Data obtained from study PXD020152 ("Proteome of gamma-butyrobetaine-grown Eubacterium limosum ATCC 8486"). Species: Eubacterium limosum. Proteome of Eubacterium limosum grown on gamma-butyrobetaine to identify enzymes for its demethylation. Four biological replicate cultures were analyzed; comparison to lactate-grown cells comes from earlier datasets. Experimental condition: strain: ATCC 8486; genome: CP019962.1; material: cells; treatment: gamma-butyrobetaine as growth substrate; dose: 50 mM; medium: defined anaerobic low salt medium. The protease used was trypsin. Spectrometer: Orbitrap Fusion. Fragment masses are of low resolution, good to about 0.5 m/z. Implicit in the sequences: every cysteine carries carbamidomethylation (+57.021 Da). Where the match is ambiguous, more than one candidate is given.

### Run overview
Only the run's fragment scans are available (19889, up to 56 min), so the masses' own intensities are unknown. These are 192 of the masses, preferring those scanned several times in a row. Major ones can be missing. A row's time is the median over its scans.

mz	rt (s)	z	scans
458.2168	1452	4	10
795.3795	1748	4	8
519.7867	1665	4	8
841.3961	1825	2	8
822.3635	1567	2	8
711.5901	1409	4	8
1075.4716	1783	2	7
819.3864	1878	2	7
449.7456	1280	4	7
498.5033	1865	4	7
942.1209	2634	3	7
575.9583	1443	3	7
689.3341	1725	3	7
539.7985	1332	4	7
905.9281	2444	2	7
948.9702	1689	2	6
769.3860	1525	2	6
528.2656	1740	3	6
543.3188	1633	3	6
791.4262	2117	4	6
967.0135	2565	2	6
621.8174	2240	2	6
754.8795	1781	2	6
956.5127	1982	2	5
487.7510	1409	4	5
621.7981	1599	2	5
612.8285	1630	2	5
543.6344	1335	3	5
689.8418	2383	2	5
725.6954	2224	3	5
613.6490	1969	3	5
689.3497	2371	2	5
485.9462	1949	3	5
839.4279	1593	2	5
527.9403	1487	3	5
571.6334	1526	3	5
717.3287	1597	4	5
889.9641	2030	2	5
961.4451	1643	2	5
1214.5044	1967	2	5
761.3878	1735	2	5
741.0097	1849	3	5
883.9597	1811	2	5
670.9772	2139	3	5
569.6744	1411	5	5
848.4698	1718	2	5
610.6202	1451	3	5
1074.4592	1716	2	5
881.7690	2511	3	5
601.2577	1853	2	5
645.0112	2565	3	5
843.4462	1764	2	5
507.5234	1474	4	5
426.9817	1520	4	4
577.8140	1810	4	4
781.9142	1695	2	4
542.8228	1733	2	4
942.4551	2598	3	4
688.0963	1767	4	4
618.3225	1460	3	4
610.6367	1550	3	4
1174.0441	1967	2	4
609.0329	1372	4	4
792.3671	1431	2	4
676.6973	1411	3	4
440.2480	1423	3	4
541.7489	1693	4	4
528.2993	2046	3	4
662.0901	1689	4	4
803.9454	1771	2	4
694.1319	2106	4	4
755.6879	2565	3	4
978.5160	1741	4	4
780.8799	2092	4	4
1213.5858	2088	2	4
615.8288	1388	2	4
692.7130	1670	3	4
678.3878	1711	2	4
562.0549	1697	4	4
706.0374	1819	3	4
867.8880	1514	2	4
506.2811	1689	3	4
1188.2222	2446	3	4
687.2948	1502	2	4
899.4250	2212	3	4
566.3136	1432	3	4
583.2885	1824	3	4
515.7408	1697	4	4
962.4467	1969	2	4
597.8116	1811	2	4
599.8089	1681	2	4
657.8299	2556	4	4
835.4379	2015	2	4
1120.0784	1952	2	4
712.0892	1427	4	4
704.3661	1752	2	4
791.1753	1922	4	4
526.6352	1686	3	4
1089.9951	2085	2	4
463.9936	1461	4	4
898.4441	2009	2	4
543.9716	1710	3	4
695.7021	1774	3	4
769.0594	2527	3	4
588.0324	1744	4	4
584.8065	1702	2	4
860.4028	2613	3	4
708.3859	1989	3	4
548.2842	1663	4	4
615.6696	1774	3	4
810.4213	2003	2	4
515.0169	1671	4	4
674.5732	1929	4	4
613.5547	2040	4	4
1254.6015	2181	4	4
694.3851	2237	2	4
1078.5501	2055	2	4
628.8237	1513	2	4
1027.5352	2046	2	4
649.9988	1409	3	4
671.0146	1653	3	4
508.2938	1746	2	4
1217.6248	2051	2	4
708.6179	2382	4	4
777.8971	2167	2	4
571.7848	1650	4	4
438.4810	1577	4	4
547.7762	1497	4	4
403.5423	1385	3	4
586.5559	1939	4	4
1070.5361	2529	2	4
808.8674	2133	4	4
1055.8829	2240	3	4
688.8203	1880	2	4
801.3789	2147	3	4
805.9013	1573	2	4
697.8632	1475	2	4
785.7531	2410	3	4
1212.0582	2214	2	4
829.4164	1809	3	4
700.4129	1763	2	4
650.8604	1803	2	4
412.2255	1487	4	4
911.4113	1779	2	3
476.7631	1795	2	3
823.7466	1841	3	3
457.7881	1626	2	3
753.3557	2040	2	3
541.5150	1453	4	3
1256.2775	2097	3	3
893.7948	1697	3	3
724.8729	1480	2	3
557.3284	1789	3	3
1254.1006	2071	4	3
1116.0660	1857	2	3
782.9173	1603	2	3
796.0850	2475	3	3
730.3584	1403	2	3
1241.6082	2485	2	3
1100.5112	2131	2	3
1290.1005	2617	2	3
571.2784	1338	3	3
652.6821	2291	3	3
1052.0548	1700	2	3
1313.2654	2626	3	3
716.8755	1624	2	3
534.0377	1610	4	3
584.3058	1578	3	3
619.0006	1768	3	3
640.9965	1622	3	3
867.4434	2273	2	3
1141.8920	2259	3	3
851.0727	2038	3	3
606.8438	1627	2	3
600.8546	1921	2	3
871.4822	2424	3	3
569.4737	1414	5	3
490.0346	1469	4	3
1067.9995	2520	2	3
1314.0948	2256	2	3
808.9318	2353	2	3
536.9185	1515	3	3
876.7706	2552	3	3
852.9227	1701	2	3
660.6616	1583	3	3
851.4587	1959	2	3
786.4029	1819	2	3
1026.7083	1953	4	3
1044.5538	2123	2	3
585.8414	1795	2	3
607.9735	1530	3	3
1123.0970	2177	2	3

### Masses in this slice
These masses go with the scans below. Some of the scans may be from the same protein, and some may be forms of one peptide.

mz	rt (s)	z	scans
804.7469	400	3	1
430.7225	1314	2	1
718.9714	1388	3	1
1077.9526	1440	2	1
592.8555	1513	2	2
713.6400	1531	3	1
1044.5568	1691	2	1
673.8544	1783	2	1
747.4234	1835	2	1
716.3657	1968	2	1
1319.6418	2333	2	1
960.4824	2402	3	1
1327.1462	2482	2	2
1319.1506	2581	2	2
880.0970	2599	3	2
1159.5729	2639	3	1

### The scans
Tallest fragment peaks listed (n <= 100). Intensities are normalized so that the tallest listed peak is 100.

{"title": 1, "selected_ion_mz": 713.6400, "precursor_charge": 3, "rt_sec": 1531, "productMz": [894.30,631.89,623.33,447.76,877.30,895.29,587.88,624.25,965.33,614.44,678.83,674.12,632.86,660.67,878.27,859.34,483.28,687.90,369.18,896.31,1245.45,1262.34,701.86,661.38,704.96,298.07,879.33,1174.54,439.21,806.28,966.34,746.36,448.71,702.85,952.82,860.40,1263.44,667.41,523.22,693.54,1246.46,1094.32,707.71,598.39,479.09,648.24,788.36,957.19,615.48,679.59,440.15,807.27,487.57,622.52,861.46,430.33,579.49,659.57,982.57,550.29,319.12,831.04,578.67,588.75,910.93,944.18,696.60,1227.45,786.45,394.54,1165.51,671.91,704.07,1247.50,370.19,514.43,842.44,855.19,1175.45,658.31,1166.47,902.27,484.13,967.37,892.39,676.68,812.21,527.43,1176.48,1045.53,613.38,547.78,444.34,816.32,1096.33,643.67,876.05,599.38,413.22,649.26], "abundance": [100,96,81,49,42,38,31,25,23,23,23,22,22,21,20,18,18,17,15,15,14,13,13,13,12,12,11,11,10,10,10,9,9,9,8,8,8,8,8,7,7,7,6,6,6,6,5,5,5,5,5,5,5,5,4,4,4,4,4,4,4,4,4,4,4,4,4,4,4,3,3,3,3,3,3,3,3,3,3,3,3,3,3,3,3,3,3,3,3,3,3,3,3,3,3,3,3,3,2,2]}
Matches:
  QVMASMSAAPAEAPSCACGDK (99%)
From: Diol dehydratase small subunit (pduE, A0AAC9QT38)
Explained peaks:
319.12: y3
447.76: y8++
479.09: y4
483.28: y9++
547.78: y10++
550.29: y5
587.88: b12++
614.44: b13-H2O++
623.33: b13++
631.89: y12++
648.24: b6
649.26: b6 iso1
746.36: y15++
806.28: b8
807.27: b8 iso1
859.34: b9-H2O
860.40: b9-H2O iso1
877.30: b9
878.27: b9 iso1
894.30: y8
895.29: y8 iso1
965.33: y9
966.34: y9 iso1
1045.53: b11
1094.32: y10
1165.51: y11
1166.47: y11 iso1
1174.54: b12
1175.45: b12 iso1
1227.45: b13-H2O
1245.45: b13
1246.46: b13 iso1
1262.34: y12
1263.44: y12 iso1

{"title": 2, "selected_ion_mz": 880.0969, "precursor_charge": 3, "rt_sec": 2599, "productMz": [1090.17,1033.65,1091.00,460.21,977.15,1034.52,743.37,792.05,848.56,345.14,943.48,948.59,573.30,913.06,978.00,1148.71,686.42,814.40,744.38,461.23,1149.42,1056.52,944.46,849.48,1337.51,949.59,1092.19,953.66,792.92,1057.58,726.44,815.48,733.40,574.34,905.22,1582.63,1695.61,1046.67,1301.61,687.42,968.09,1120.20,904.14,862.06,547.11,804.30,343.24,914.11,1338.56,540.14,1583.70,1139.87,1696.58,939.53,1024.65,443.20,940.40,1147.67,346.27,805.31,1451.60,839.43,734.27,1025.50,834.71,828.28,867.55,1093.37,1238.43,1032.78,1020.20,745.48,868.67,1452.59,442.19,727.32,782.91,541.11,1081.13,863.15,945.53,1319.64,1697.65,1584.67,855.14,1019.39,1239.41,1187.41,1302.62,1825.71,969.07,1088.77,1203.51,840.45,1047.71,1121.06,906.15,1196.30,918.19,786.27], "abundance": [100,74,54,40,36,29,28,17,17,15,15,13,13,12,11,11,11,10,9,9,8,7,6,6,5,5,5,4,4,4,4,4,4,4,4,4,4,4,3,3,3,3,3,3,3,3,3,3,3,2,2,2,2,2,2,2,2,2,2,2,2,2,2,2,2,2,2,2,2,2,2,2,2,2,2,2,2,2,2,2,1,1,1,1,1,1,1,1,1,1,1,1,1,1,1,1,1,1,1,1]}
Matches:
  DAGVGFN[Deamidated]AATGEFVNMIEAGIIDPTK (95%)
From: Chaperonin GroEL (groEL, A0AAC9W3R0)
Explained peaks:
343.24: b4
345.14: y3
443.20: y4-NH3
460.21: y4
461.23: y4 iso1
547.11: b6
573.30: y5
574.34: y5 iso1
686.42: y6
687.42: y6 iso1
733.40: b8
734.27: b8 iso1
743.37: y7
744.38: y7 iso1
792.05: b16++
804.30: b9
814.40: y8
815.48: y8 iso1
848.56: b17++
905.22: b10
906.15: b10 iso1
913.06: b18++
939.53: b19-H2O++
943.48: y9
944.46: y9 iso1
948.59: b19++
953.66: y18++
977.15: b20++
1033.65: b21++
1046.67: y20++
1056.52: y10
1057.58: y10 iso1
1090.17: b22++
1120.20: y21++
1147.67: b23++
1148.71: y22++
1238.43: b13
1239.41: b13 iso1
1301.61: y12
1302.62: y12 iso1
1337.51: b14
1338.56: b14 iso1
1451.60: b15
1452.59: b15 iso1
1582.63: b16
1583.70: b16 iso1
1695.61: b17
1696.58: b17 iso1

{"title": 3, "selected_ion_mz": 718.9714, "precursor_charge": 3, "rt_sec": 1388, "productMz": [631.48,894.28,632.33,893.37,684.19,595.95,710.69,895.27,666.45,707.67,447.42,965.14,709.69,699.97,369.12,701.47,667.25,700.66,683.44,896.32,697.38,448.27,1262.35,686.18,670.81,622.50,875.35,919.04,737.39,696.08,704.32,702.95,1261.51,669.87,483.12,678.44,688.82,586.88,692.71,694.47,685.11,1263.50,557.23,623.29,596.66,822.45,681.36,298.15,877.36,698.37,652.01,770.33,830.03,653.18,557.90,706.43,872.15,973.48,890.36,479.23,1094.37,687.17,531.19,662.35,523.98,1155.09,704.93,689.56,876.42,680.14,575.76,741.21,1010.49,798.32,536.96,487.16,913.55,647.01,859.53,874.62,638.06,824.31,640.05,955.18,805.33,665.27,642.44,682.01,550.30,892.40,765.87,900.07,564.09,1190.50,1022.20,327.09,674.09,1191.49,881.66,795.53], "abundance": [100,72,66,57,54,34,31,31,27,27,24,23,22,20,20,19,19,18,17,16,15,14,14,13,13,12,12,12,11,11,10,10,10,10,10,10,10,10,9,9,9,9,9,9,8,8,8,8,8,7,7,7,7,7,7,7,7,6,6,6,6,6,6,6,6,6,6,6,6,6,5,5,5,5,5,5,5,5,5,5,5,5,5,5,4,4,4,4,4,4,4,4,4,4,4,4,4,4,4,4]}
Compared with scan 1, this peptide measures about 15.99 Da heavier. Recurring here: that scan's y4, y5, y8, y9, y9++, y10 and y12. Moved by the same mass, divided by the ion's charge: that scan's b9 to 893.37, b12 to 1190.50, b12++ to 595.95, b13 to 1261.51, b13++ to 631.48.
Matches:
  QVMASM[Oxidation]SAAPAEAPSCACGDK (55%)
  QVM[Oxidation]ASMSAAPAEAPSCACGDK (35%)
The fragments leave the site open.
From: Diol dehydratase small subunit (pduE, A0AAC9QT38)
Explained peaks, taking the likeliest candidate:
479.23: y4
483.12: y9++
550.30: y5
586.88: b12-H2O++
595.95: b12++
631.48: b13++
670.81: b14-H2O++
702.95: y14++
737.39: y15-H2O++
875.35: b9-H2O
876.42: b9-H2O iso1
893.37: b9
894.28: y8
895.27: y8 iso1
919.04: b18++
965.14: y9
1094.37: y10
1190.50: b12
1261.51: b13
1262.35: y12
1263.50: y12 iso1

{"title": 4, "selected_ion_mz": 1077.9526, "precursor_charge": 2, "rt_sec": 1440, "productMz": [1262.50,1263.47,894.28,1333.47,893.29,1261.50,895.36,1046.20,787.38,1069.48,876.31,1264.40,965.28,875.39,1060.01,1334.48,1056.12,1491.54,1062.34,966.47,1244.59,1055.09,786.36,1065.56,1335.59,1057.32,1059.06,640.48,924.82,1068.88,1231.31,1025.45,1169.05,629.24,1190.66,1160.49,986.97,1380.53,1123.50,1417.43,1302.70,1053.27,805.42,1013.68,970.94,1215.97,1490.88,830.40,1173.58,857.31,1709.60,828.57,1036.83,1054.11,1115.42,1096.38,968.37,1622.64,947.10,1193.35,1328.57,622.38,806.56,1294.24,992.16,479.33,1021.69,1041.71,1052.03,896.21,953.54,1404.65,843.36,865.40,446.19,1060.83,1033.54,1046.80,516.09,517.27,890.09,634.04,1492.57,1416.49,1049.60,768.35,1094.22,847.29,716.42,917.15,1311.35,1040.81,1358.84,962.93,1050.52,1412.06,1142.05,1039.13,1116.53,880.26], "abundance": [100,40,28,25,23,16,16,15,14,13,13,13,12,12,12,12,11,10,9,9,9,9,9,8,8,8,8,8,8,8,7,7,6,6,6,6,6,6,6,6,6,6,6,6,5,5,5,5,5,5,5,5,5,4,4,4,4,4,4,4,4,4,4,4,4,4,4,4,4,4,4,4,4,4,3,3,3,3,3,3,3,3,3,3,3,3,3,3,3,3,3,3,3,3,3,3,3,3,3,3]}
Relative to scan 1, this peptide measures about 15.99 Da heavier. Recurring here: that scan's y8, y9 and y12. Shifted by that mass: scan 1's b9 to 893.29, b13 to 1261.50.
Matches:
  QVM[Oxidation]ASMSAAPAEAPSCACGDK (95%)
From: Diol dehydratase small subunit (pduE, A0AAC9QT38)
Explained peaks:
446.19: b4
516.09: b5-NH3
865.40: a9
875.39: b9-H2O
876.31: b9-NH3 or y8-H2O
893.29: b9
894.28: y8
895.36: y8 iso1
965.28: y9
966.47: y9 iso1
1068.88: p-H2O++
1261.50: b13
1262.50: y12
1263.47: y12 iso1
1333.47: y13
1334.48: y13 iso1
1491.54: y15
1492.57: y15 iso1
1622.64: y16
1709.60: y17

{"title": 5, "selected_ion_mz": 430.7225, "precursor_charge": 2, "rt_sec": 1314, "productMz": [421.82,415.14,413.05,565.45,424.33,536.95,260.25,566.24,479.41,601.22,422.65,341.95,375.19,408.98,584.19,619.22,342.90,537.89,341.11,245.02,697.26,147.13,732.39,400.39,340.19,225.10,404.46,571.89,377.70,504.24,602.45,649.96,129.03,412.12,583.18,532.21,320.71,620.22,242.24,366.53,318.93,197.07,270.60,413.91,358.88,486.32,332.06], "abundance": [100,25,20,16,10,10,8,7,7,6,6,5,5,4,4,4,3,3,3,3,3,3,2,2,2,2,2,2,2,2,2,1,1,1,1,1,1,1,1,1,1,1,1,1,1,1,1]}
Matches:
  QLDEDIK (99%)
From: Septum formation initiator family protein (B2M23_07510, A0AAC9W2U6)
Explained peaks:
147.13: y1
225.10: b2-NH3
260.25: y2
340.19: b3-NH3
375.19: y3
421.82: p-H2O++
584.19: b5-NH3
601.22: b5
619.22: y5
620.22: y5 iso1
697.26: b6-NH3
732.39: y6

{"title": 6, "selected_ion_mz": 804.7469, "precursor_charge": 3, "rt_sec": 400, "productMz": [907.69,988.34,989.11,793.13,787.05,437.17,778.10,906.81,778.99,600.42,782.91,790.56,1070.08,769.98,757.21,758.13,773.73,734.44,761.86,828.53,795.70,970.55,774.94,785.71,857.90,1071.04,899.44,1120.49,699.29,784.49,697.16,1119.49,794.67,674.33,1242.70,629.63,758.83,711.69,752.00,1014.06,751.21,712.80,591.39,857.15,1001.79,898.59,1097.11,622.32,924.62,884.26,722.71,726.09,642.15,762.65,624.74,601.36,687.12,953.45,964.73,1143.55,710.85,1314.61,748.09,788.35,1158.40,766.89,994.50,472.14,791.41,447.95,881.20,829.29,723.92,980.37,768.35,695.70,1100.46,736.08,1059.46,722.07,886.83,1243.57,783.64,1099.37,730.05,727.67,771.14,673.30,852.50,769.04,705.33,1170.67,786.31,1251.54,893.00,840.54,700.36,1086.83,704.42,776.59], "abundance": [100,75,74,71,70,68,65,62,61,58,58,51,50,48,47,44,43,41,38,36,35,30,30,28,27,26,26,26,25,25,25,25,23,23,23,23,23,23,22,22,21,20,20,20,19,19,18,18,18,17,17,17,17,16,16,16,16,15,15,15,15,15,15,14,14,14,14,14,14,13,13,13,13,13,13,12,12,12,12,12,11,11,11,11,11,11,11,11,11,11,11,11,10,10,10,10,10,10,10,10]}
Matches:
  NQYNAPISAALVAEAAEVYYVR (90%)
From: Diol dehydratase small subunit (pduE, A0AAC9QT38)
Explained peaks:
437.17: y3
591.39: b5
600.42: y4
601.36: y4 iso1
699.29: y5
700.36: y5 iso1
722.07: b14++
727.67: y13++
757.21: b15++
793.13: b16++
828.53: y6
899.44: y7
906.81: b18++
970.55: y8
988.34: b19++
1070.08: b20++
1143.55: b11
1170.67: y10
1242.70: b12
1243.57: b12 iso1

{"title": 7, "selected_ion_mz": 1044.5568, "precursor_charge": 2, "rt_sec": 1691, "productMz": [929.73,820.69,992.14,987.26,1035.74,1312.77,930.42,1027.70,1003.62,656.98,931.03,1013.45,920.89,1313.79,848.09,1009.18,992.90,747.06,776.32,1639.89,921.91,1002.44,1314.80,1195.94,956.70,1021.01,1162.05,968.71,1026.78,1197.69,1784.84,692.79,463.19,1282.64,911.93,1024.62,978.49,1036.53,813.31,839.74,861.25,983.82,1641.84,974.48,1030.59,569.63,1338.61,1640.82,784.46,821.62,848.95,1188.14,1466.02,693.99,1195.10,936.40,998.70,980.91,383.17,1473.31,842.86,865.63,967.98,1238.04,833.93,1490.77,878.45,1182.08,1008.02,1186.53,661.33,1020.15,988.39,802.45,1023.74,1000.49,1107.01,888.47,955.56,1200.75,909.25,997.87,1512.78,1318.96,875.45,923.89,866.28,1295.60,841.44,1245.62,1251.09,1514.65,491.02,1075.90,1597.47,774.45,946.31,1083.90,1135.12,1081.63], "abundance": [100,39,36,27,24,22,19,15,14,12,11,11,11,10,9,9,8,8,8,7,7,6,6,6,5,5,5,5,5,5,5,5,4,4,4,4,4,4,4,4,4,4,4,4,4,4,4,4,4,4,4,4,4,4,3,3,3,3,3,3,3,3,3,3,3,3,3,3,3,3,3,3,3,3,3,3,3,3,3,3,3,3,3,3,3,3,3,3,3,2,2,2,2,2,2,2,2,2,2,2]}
Matches:
  DDYPIGDKRPELIISATGK (99%)
From: Diol dehydratase small subunit (pduE, A0AAC9QT38)
Explained peaks:
656.98: y12++
661.33: b6
776.32: b7
784.46: y8-H2O
802.45: y8
848.09: y16++ or b15-H2O++
929.73: y17++
987.26: y18++
1035.74: p-H2O++
1312.77: y12
1313.79: y12 iso1
1512.78: b13

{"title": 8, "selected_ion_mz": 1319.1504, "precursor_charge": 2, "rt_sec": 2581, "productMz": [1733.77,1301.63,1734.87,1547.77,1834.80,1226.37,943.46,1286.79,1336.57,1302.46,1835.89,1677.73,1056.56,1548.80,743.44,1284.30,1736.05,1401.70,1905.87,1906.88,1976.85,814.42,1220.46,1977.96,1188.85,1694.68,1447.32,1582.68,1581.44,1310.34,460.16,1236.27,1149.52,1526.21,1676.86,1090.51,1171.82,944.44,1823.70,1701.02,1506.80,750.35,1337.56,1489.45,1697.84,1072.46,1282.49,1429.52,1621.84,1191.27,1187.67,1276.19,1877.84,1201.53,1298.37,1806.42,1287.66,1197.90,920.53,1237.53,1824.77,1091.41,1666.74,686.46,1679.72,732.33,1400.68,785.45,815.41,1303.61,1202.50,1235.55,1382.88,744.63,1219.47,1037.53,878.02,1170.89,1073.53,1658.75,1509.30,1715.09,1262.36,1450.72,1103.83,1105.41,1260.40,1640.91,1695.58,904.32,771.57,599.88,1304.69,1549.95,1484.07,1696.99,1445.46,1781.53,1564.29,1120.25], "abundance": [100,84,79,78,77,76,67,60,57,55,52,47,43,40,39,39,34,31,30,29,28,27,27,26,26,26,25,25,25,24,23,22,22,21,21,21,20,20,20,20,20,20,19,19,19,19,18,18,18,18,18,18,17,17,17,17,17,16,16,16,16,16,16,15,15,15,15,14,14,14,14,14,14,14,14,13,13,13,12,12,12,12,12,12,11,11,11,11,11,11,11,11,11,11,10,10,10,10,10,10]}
Relative to scan 2, the neutral mass is about 0.98 Da lighter. The peaks in common include that scan's y4, y6, y7, y8, y9, y10 and y12.
Matches:
  DAGVGFNAATGEFVNMIEAGIIDPTK (99%)
From: Chaperonin GroEL (groEL, A0AAC9W3R0)
Explained peaks:
460.16: y4
686.46: y6
732.33: b8
743.44: y7
744.63: y7 iso1
814.42: y8
815.41: y8 iso1
904.32: b10
943.46: y9
1056.56: y10
1072.46: b12-H2O
1073.53: b12-H2O iso1
1090.51: b12
1091.41: b12 iso1
1187.67: y11
1219.47: b13-H2O
1220.46: b13-NH3
1226.37: y24++
1237.53: b13
1301.63: y12
1302.46: y12 iso1
1310.34: p-H2O++
1336.57: b14
1337.56: b14 iso1
1400.68: y13
1450.72: b15
1547.77: y14
1548.80: y14 iso1
1658.75: y15-H2O
1666.74: a17
1676.86: y15
1677.73: b17-NH3
1694.68: b17
1695.58: b17 iso1
1733.77: y16
1734.87: y16 iso1
1823.70: b18
1824.77: b18 iso1
1834.80: y17
1835.89: y17 iso1
1877.84: b19-NH3
1905.87: y18
1906.88: y18 iso1
1976.85: y19
1977.96: y19 iso1

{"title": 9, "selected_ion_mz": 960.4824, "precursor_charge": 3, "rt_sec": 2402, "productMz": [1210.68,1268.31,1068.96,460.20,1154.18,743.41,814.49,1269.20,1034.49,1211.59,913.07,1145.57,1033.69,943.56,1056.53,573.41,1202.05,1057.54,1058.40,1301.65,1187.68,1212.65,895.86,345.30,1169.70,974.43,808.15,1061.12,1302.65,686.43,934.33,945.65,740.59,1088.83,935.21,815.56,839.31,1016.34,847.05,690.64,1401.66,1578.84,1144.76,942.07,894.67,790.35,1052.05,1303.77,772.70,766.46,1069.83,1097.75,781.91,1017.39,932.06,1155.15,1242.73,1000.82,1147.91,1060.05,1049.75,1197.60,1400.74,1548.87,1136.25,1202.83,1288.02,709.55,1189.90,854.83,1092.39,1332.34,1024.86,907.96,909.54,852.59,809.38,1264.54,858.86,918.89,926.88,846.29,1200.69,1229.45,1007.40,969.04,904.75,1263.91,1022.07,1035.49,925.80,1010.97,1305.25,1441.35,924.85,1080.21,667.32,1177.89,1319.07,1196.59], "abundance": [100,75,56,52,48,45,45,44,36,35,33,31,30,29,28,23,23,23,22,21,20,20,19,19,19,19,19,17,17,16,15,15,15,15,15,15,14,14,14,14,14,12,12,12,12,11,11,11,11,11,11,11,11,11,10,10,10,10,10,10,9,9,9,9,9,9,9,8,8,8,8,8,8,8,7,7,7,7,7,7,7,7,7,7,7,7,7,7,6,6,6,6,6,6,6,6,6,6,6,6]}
Against scan 8, the neutral mass is about 242.14 Da heavier. Shared peaks include scan 8's y6, y7, y8, y9, y10, y11, y12 and y13. Shifted by that mass: scan 8's b8 to 974.43 (b10 here), b14 to 1578.84 (b16 here).
Matches:
  NKDAGVGFNAATGEFVNMIEAGIIDPTK (99%)
From: Chaperonin GroEL (groEL, A0AAC9W3R0)
Explained peaks:
345.30: y3
460.20: y4
573.41: y5
686.43: y6
740.59: b15++
743.41: y7
790.35: b16++
814.49: y8
815.56: y8 iso1
847.05: b17++
943.56: y9
969.04: b19++
974.43: b10
1033.69: b20++
1056.53: y10
1057.54: y10 iso1
1060.05: b21-H2O++
1068.96: b21++
1097.75: b22++
1154.18: b23++
1187.68: y11
1197.60: y23++
1210.68: b24++
1268.31: b25++
1301.65: y12
1302.65: y12 iso1
1319.07: y26++
1400.74: y13
1578.84: b16

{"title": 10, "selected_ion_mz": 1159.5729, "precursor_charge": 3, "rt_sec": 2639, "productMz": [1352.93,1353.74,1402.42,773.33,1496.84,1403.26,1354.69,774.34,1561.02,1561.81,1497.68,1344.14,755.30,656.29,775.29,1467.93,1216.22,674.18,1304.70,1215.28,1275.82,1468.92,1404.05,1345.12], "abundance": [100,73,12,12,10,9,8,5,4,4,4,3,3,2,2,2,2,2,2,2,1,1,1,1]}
Matches:
  AGVEEGMVPGGGSAFIETLDKVDALIETLEGDEK (60%)
From: Chaperonin GroEL (groEL, A0AAC9W3R0), if the peptide is right
Explained peaks:
656.29: b7-H2O
755.30: b8-H2O
773.33: b8
1352.93: y26++
1402.42: y27++
1561.02: y30++

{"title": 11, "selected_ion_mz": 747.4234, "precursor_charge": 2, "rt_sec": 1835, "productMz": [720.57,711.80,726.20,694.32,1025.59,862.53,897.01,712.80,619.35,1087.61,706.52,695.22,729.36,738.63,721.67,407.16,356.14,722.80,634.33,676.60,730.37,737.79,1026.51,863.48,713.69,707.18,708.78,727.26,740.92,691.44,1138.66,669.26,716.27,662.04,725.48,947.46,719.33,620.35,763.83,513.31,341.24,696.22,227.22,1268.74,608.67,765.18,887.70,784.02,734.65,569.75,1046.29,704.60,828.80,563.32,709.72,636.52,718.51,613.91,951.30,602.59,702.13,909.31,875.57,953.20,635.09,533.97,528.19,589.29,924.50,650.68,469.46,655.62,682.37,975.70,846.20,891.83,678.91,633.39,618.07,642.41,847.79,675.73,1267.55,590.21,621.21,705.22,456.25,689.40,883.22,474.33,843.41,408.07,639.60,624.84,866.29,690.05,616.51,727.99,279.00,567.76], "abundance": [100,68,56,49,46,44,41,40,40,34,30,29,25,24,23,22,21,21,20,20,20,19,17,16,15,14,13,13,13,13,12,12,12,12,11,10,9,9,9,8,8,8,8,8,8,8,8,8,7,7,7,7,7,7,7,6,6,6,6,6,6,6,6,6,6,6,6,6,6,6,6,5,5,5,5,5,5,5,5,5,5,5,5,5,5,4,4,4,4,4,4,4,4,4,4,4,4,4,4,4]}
Matches:
  LLEIYN[Deamidated]ALRPYK (90%)
From: Diol dehydratase small subunit (pduE, A0AAC9QT38)
Explained peaks:
227.22: b2
356.14: b3
407.16: y3
408.07: y3 iso1
469.46: b4
513.31: y8++
563.32: y4
634.33: y10++
676.60: y5
729.36: b6-H2O
738.63: p-H2O++
862.53: y7
863.48: y7 iso1
1025.59: y8
1026.51: y8 iso1
1087.61: b9
1138.66: y9
1267.55: y10

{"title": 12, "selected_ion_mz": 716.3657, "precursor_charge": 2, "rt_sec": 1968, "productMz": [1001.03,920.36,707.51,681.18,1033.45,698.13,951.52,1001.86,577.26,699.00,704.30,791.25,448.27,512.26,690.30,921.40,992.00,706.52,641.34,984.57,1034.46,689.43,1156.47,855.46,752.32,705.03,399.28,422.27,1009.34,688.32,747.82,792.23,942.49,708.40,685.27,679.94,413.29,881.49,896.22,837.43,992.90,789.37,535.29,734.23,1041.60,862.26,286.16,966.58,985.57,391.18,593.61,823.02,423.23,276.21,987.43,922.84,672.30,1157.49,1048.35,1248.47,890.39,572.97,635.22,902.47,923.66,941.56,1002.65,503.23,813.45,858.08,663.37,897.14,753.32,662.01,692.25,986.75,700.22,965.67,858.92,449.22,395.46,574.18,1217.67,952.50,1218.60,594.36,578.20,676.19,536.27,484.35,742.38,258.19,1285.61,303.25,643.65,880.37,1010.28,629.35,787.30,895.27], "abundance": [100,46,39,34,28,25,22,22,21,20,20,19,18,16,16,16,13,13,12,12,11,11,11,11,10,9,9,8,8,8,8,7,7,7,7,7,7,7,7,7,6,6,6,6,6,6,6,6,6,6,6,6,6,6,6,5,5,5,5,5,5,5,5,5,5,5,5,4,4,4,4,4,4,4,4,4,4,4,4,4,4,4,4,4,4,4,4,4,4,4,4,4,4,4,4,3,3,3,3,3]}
Matches:
  VDALIETLEGDEK (99%)
From: Chaperonin GroEL (groEL, A0AAC9W3R0)
Explained peaks:
276.21: y2
286.16: b3
391.18: y3
399.28: b4
448.27: y4
449.22: y4 iso1
484.35: a5
512.26: b5
577.26: y5
578.20: y5 iso1
641.34: b6
672.30: y6-H2O
690.30: y6
707.51: p-H2O++
742.38: b7
791.25: y7
792.23: y7 iso1
837.43: b8-H2O
855.46: b8
902.47: y8-H2O
920.36: y8
921.40: y8 iso1
966.58: b9-H2O
984.57: b9
985.57: b9 iso1
1033.45: y9
1034.46: y9 iso1
1041.60: b10
1156.47: b11
1157.49: b11 iso1
1217.67: y11
1285.61: b12

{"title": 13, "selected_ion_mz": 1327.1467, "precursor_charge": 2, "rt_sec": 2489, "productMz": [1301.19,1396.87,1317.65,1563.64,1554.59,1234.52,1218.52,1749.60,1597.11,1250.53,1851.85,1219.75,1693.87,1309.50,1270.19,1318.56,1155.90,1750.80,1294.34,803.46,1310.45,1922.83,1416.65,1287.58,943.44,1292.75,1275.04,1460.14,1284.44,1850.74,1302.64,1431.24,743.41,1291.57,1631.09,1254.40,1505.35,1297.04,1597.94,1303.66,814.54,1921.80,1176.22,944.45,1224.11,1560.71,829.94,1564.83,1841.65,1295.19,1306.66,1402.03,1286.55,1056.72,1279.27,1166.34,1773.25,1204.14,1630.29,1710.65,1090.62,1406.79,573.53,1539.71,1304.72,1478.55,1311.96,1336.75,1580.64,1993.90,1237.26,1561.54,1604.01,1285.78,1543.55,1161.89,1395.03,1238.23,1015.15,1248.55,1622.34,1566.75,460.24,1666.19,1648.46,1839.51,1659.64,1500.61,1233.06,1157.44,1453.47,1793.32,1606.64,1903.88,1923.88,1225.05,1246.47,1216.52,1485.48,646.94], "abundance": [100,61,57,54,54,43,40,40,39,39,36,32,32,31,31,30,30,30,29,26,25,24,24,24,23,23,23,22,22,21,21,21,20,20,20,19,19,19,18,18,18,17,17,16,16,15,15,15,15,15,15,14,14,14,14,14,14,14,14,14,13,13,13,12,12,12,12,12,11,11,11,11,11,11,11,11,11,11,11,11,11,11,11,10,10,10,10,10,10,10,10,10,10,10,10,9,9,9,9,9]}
Compared with scan 8, this peptide measures about 15.99 Da heavier. The peaks in common include that scan's b12, b14, y4, y7, y8 and y10. Moved by the same mass: scan 8's b17 to 1710.65, y12 to 1317.65, y13 to 1416.65, y14 to 1563.64, y16 to 1749.60.
Matches:
  DAGVGFNAATGEFVNM[Oxidation]IEAGIIDPTK (99%)
From: Chaperonin GroEL (groEL, A0AAC9W3R0)
Explained peaks:
460.24: y4
743.41: y7
803.46: b9
814.54: y8
943.44: y9 or b11-H2O
1056.72: y10
1090.62: b12
1234.52: y24++
1317.65: y12
1336.75: b14
1416.65: y13
1563.64: y14
1564.83: y14 iso1
1580.64: b16-NH3
1710.65: b17
1749.60: y16
1750.80: y16 iso1
1850.74: y17
1903.88: y18-H2O
1921.80: y18
1922.83: y18 iso1

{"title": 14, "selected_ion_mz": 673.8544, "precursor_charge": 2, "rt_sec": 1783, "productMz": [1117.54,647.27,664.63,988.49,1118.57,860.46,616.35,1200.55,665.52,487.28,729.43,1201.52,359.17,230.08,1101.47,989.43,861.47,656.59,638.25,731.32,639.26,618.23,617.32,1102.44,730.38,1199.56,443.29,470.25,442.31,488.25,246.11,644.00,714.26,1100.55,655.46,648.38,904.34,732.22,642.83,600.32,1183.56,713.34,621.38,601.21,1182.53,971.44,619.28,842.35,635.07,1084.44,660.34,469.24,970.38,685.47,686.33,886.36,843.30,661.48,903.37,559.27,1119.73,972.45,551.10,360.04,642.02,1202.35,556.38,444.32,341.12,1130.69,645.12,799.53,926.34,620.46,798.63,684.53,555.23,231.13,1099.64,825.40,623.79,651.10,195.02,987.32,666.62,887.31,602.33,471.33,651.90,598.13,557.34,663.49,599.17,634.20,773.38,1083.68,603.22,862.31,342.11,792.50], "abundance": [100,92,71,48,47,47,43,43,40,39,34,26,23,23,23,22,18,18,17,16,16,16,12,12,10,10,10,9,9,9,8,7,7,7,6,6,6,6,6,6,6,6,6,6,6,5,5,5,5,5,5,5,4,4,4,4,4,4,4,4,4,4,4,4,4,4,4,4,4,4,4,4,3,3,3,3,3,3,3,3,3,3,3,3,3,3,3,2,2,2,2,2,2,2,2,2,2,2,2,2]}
Matches:
  TQEQMLEQIVK (99%)
From: Diol dehydratase small subunit (pduE, A0AAC9QT38)
Explained peaks:
230.08: b2
246.11: y2
341.12: b3-H2O
359.17: b3 or y3
470.25: b4-NH3 or y4-NH3
487.28: y4
488.25: y4 iso1
616.35: y5
617.32: y5 iso1
618.23: b5
619.28: b5 iso1
664.63: p-H2O++
713.34: b6-H2O
714.26: b6-NH3
729.43: y6
730.38: y6 iso1
731.32: b6
732.22: b6 iso1
860.46: y7
861.47: y7 iso1
970.38: b8-H2O
988.49: y8
989.43: y8 iso1
1084.44: b9-NH3
1099.64: y9-H2O
1100.55: y9-NH3
1101.47: b9
1102.44: b9 iso1
1117.54: y9
1118.57: y9 iso1
1182.53: b10-H2O
1183.56: b10-NH3
1200.55: b10
1201.52: b10 iso1

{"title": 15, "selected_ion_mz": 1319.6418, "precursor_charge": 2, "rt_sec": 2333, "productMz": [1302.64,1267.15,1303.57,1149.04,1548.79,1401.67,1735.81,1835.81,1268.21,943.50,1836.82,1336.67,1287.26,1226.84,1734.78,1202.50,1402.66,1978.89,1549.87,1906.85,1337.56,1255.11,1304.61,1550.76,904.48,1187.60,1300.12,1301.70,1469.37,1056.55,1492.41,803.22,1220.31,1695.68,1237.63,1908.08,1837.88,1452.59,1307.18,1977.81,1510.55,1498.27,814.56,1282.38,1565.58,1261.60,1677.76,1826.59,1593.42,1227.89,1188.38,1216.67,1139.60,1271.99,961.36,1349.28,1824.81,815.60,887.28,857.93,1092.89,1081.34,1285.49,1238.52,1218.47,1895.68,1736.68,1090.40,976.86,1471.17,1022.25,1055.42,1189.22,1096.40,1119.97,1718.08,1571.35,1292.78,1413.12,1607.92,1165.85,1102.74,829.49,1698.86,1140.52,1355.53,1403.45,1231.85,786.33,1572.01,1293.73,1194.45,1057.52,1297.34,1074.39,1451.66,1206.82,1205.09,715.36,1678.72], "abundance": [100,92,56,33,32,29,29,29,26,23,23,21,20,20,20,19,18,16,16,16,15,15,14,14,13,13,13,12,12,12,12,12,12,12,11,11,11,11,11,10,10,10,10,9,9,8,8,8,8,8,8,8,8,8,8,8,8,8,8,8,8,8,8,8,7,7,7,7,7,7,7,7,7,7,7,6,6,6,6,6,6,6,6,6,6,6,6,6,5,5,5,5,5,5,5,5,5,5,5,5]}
The same neutral mass as scan 2, at another charge, but 4 min earlier. A modification may sit on another residue here, which would move the fragments between the two sites. Shared peaks include scan 2's b15, b17, y8, y9, y10 and y22++.
Matches:
  DAGVGFNAATGEFVN[Deamidated]MIEAGIIDPTK (98%)
From: Chaperonin GroEL (groEL, A0AAC9W3R0)
Explained peaks:
715.36: b8-NH3
786.33: b9-NH3
803.22: b9
814.56: y8
887.28: b10-NH3
904.48: b10
943.50: y9
961.36: b11
1056.55: y10
1057.52: y10 iso1
1090.40: b12
1149.04: y22++
1187.60: y11
1226.84: y24++
1237.63: b13
1238.52: b13 iso1
1302.64: y12
1303.57: y12 iso1
1336.67: b14
1337.56: b14 iso1
1401.67: y13
1402.66: y13 iso1
1451.66: b15
1548.79: y14
1549.87: y14 iso1
1565.58: b16-NH3
1677.76: y15 or b17-H2O
1695.68: b17
1734.78: y16
1824.81: b18
1835.81: y17
1836.82: y17 iso1
1895.68: b19
1906.85: y18
1977.81: y19

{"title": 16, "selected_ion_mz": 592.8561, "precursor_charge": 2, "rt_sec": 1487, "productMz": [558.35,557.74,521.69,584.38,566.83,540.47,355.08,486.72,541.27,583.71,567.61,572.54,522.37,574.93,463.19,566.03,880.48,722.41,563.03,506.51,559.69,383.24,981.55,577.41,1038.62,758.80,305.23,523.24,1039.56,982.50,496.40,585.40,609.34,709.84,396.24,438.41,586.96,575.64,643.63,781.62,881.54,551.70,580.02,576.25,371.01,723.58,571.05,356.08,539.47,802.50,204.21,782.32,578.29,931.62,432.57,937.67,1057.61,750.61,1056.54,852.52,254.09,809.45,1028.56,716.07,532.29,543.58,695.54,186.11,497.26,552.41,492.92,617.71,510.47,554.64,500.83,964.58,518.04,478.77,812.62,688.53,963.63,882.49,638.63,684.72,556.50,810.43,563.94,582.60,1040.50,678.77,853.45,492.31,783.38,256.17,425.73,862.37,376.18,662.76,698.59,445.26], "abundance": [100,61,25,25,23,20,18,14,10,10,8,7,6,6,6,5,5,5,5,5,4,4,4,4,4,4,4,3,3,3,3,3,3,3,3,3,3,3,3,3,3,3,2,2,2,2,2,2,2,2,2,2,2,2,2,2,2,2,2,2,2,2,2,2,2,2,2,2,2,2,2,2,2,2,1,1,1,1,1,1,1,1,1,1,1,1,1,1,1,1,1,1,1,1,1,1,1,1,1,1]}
Matches:
  RPELIISATGK (99%)
From: Diol dehydratase small subunit (pduE, A0AAC9QT38)
Explained peaks:
204.21: y2
305.23: y3
355.08: a3
383.24: b3
463.19: y5
496.40: b4
576.25: y6
583.71: p-H2O++
609.34: b5
722.41: b6
723.58: b6 iso1
802.50: y8
880.48: b8
881.54: b8 iso1
931.62: y9
981.55: b9
982.50: b9 iso1
1038.62: b10
1039.56: b10 iso1

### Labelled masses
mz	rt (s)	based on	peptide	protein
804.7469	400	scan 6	NQYNAPISAALVAEAAEVYYVR	pduE
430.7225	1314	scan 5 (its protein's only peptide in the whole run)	QLDEDIK	Septum formation initiator family protein (A0AAC9W2U6) (rests on one peptide)
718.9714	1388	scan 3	QVMASM[Oxidation]SAAPAEAPSCACGDK (site uncertain)	pduE
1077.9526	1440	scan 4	QVM[Oxidation]ASMSAAPAEAPSCACGDK	pduE
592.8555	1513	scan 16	RPELIISATGK	pduE
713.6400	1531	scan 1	QVMASMSAAPAEAPSCACGDK	pduE
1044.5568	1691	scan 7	DDYPIGDKRPELIISATGK	pduE
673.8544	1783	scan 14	TQEQMLEQIVK	pduE
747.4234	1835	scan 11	LLEIYN[Deamidated]ALRPYK	pduE
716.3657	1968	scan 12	VDALIETLEGDEK	groEL
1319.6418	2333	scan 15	DAGVGFNAATGEFVN[Deamidated]MIEAGIIDPTK	groEL
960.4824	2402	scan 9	NKDAGVGFNAATGEFVNMIEAGIIDPTK	groEL
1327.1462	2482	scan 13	DAGVGFNAATGEFVNM[Oxidation]IEAGIIDPTK	groEL
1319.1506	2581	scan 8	DAGVGFNAATGEFVNMIEAGIIDPTK	groEL
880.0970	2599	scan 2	DAGVGFN[Deamidated]AATGEFVNMIEAGIIDPTK	groEL
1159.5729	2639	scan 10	AGVEEGMVPGGGSAFIETLDKVDALIETLEGDEK (uncertain)	groEL, if the peptide is right

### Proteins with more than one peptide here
- Scans 1, 3, 4, 6, 7, 11, 14 and 16: 6 peptides of Diol dehydratase small subunit (pduE, A0AAC9QT38). These scans cover residues 2-33, 37-55, 115-126 and 141-162 of its 169 residues.
- Scans 2, 8, 9, 12, 13 and 15: 3 peptides of Chaperonin GroEL (groEL, A0AAC9W3R0). These scans cover residues 424-436 and 470-497 of its 542 residues. Scan 10 may belong here too.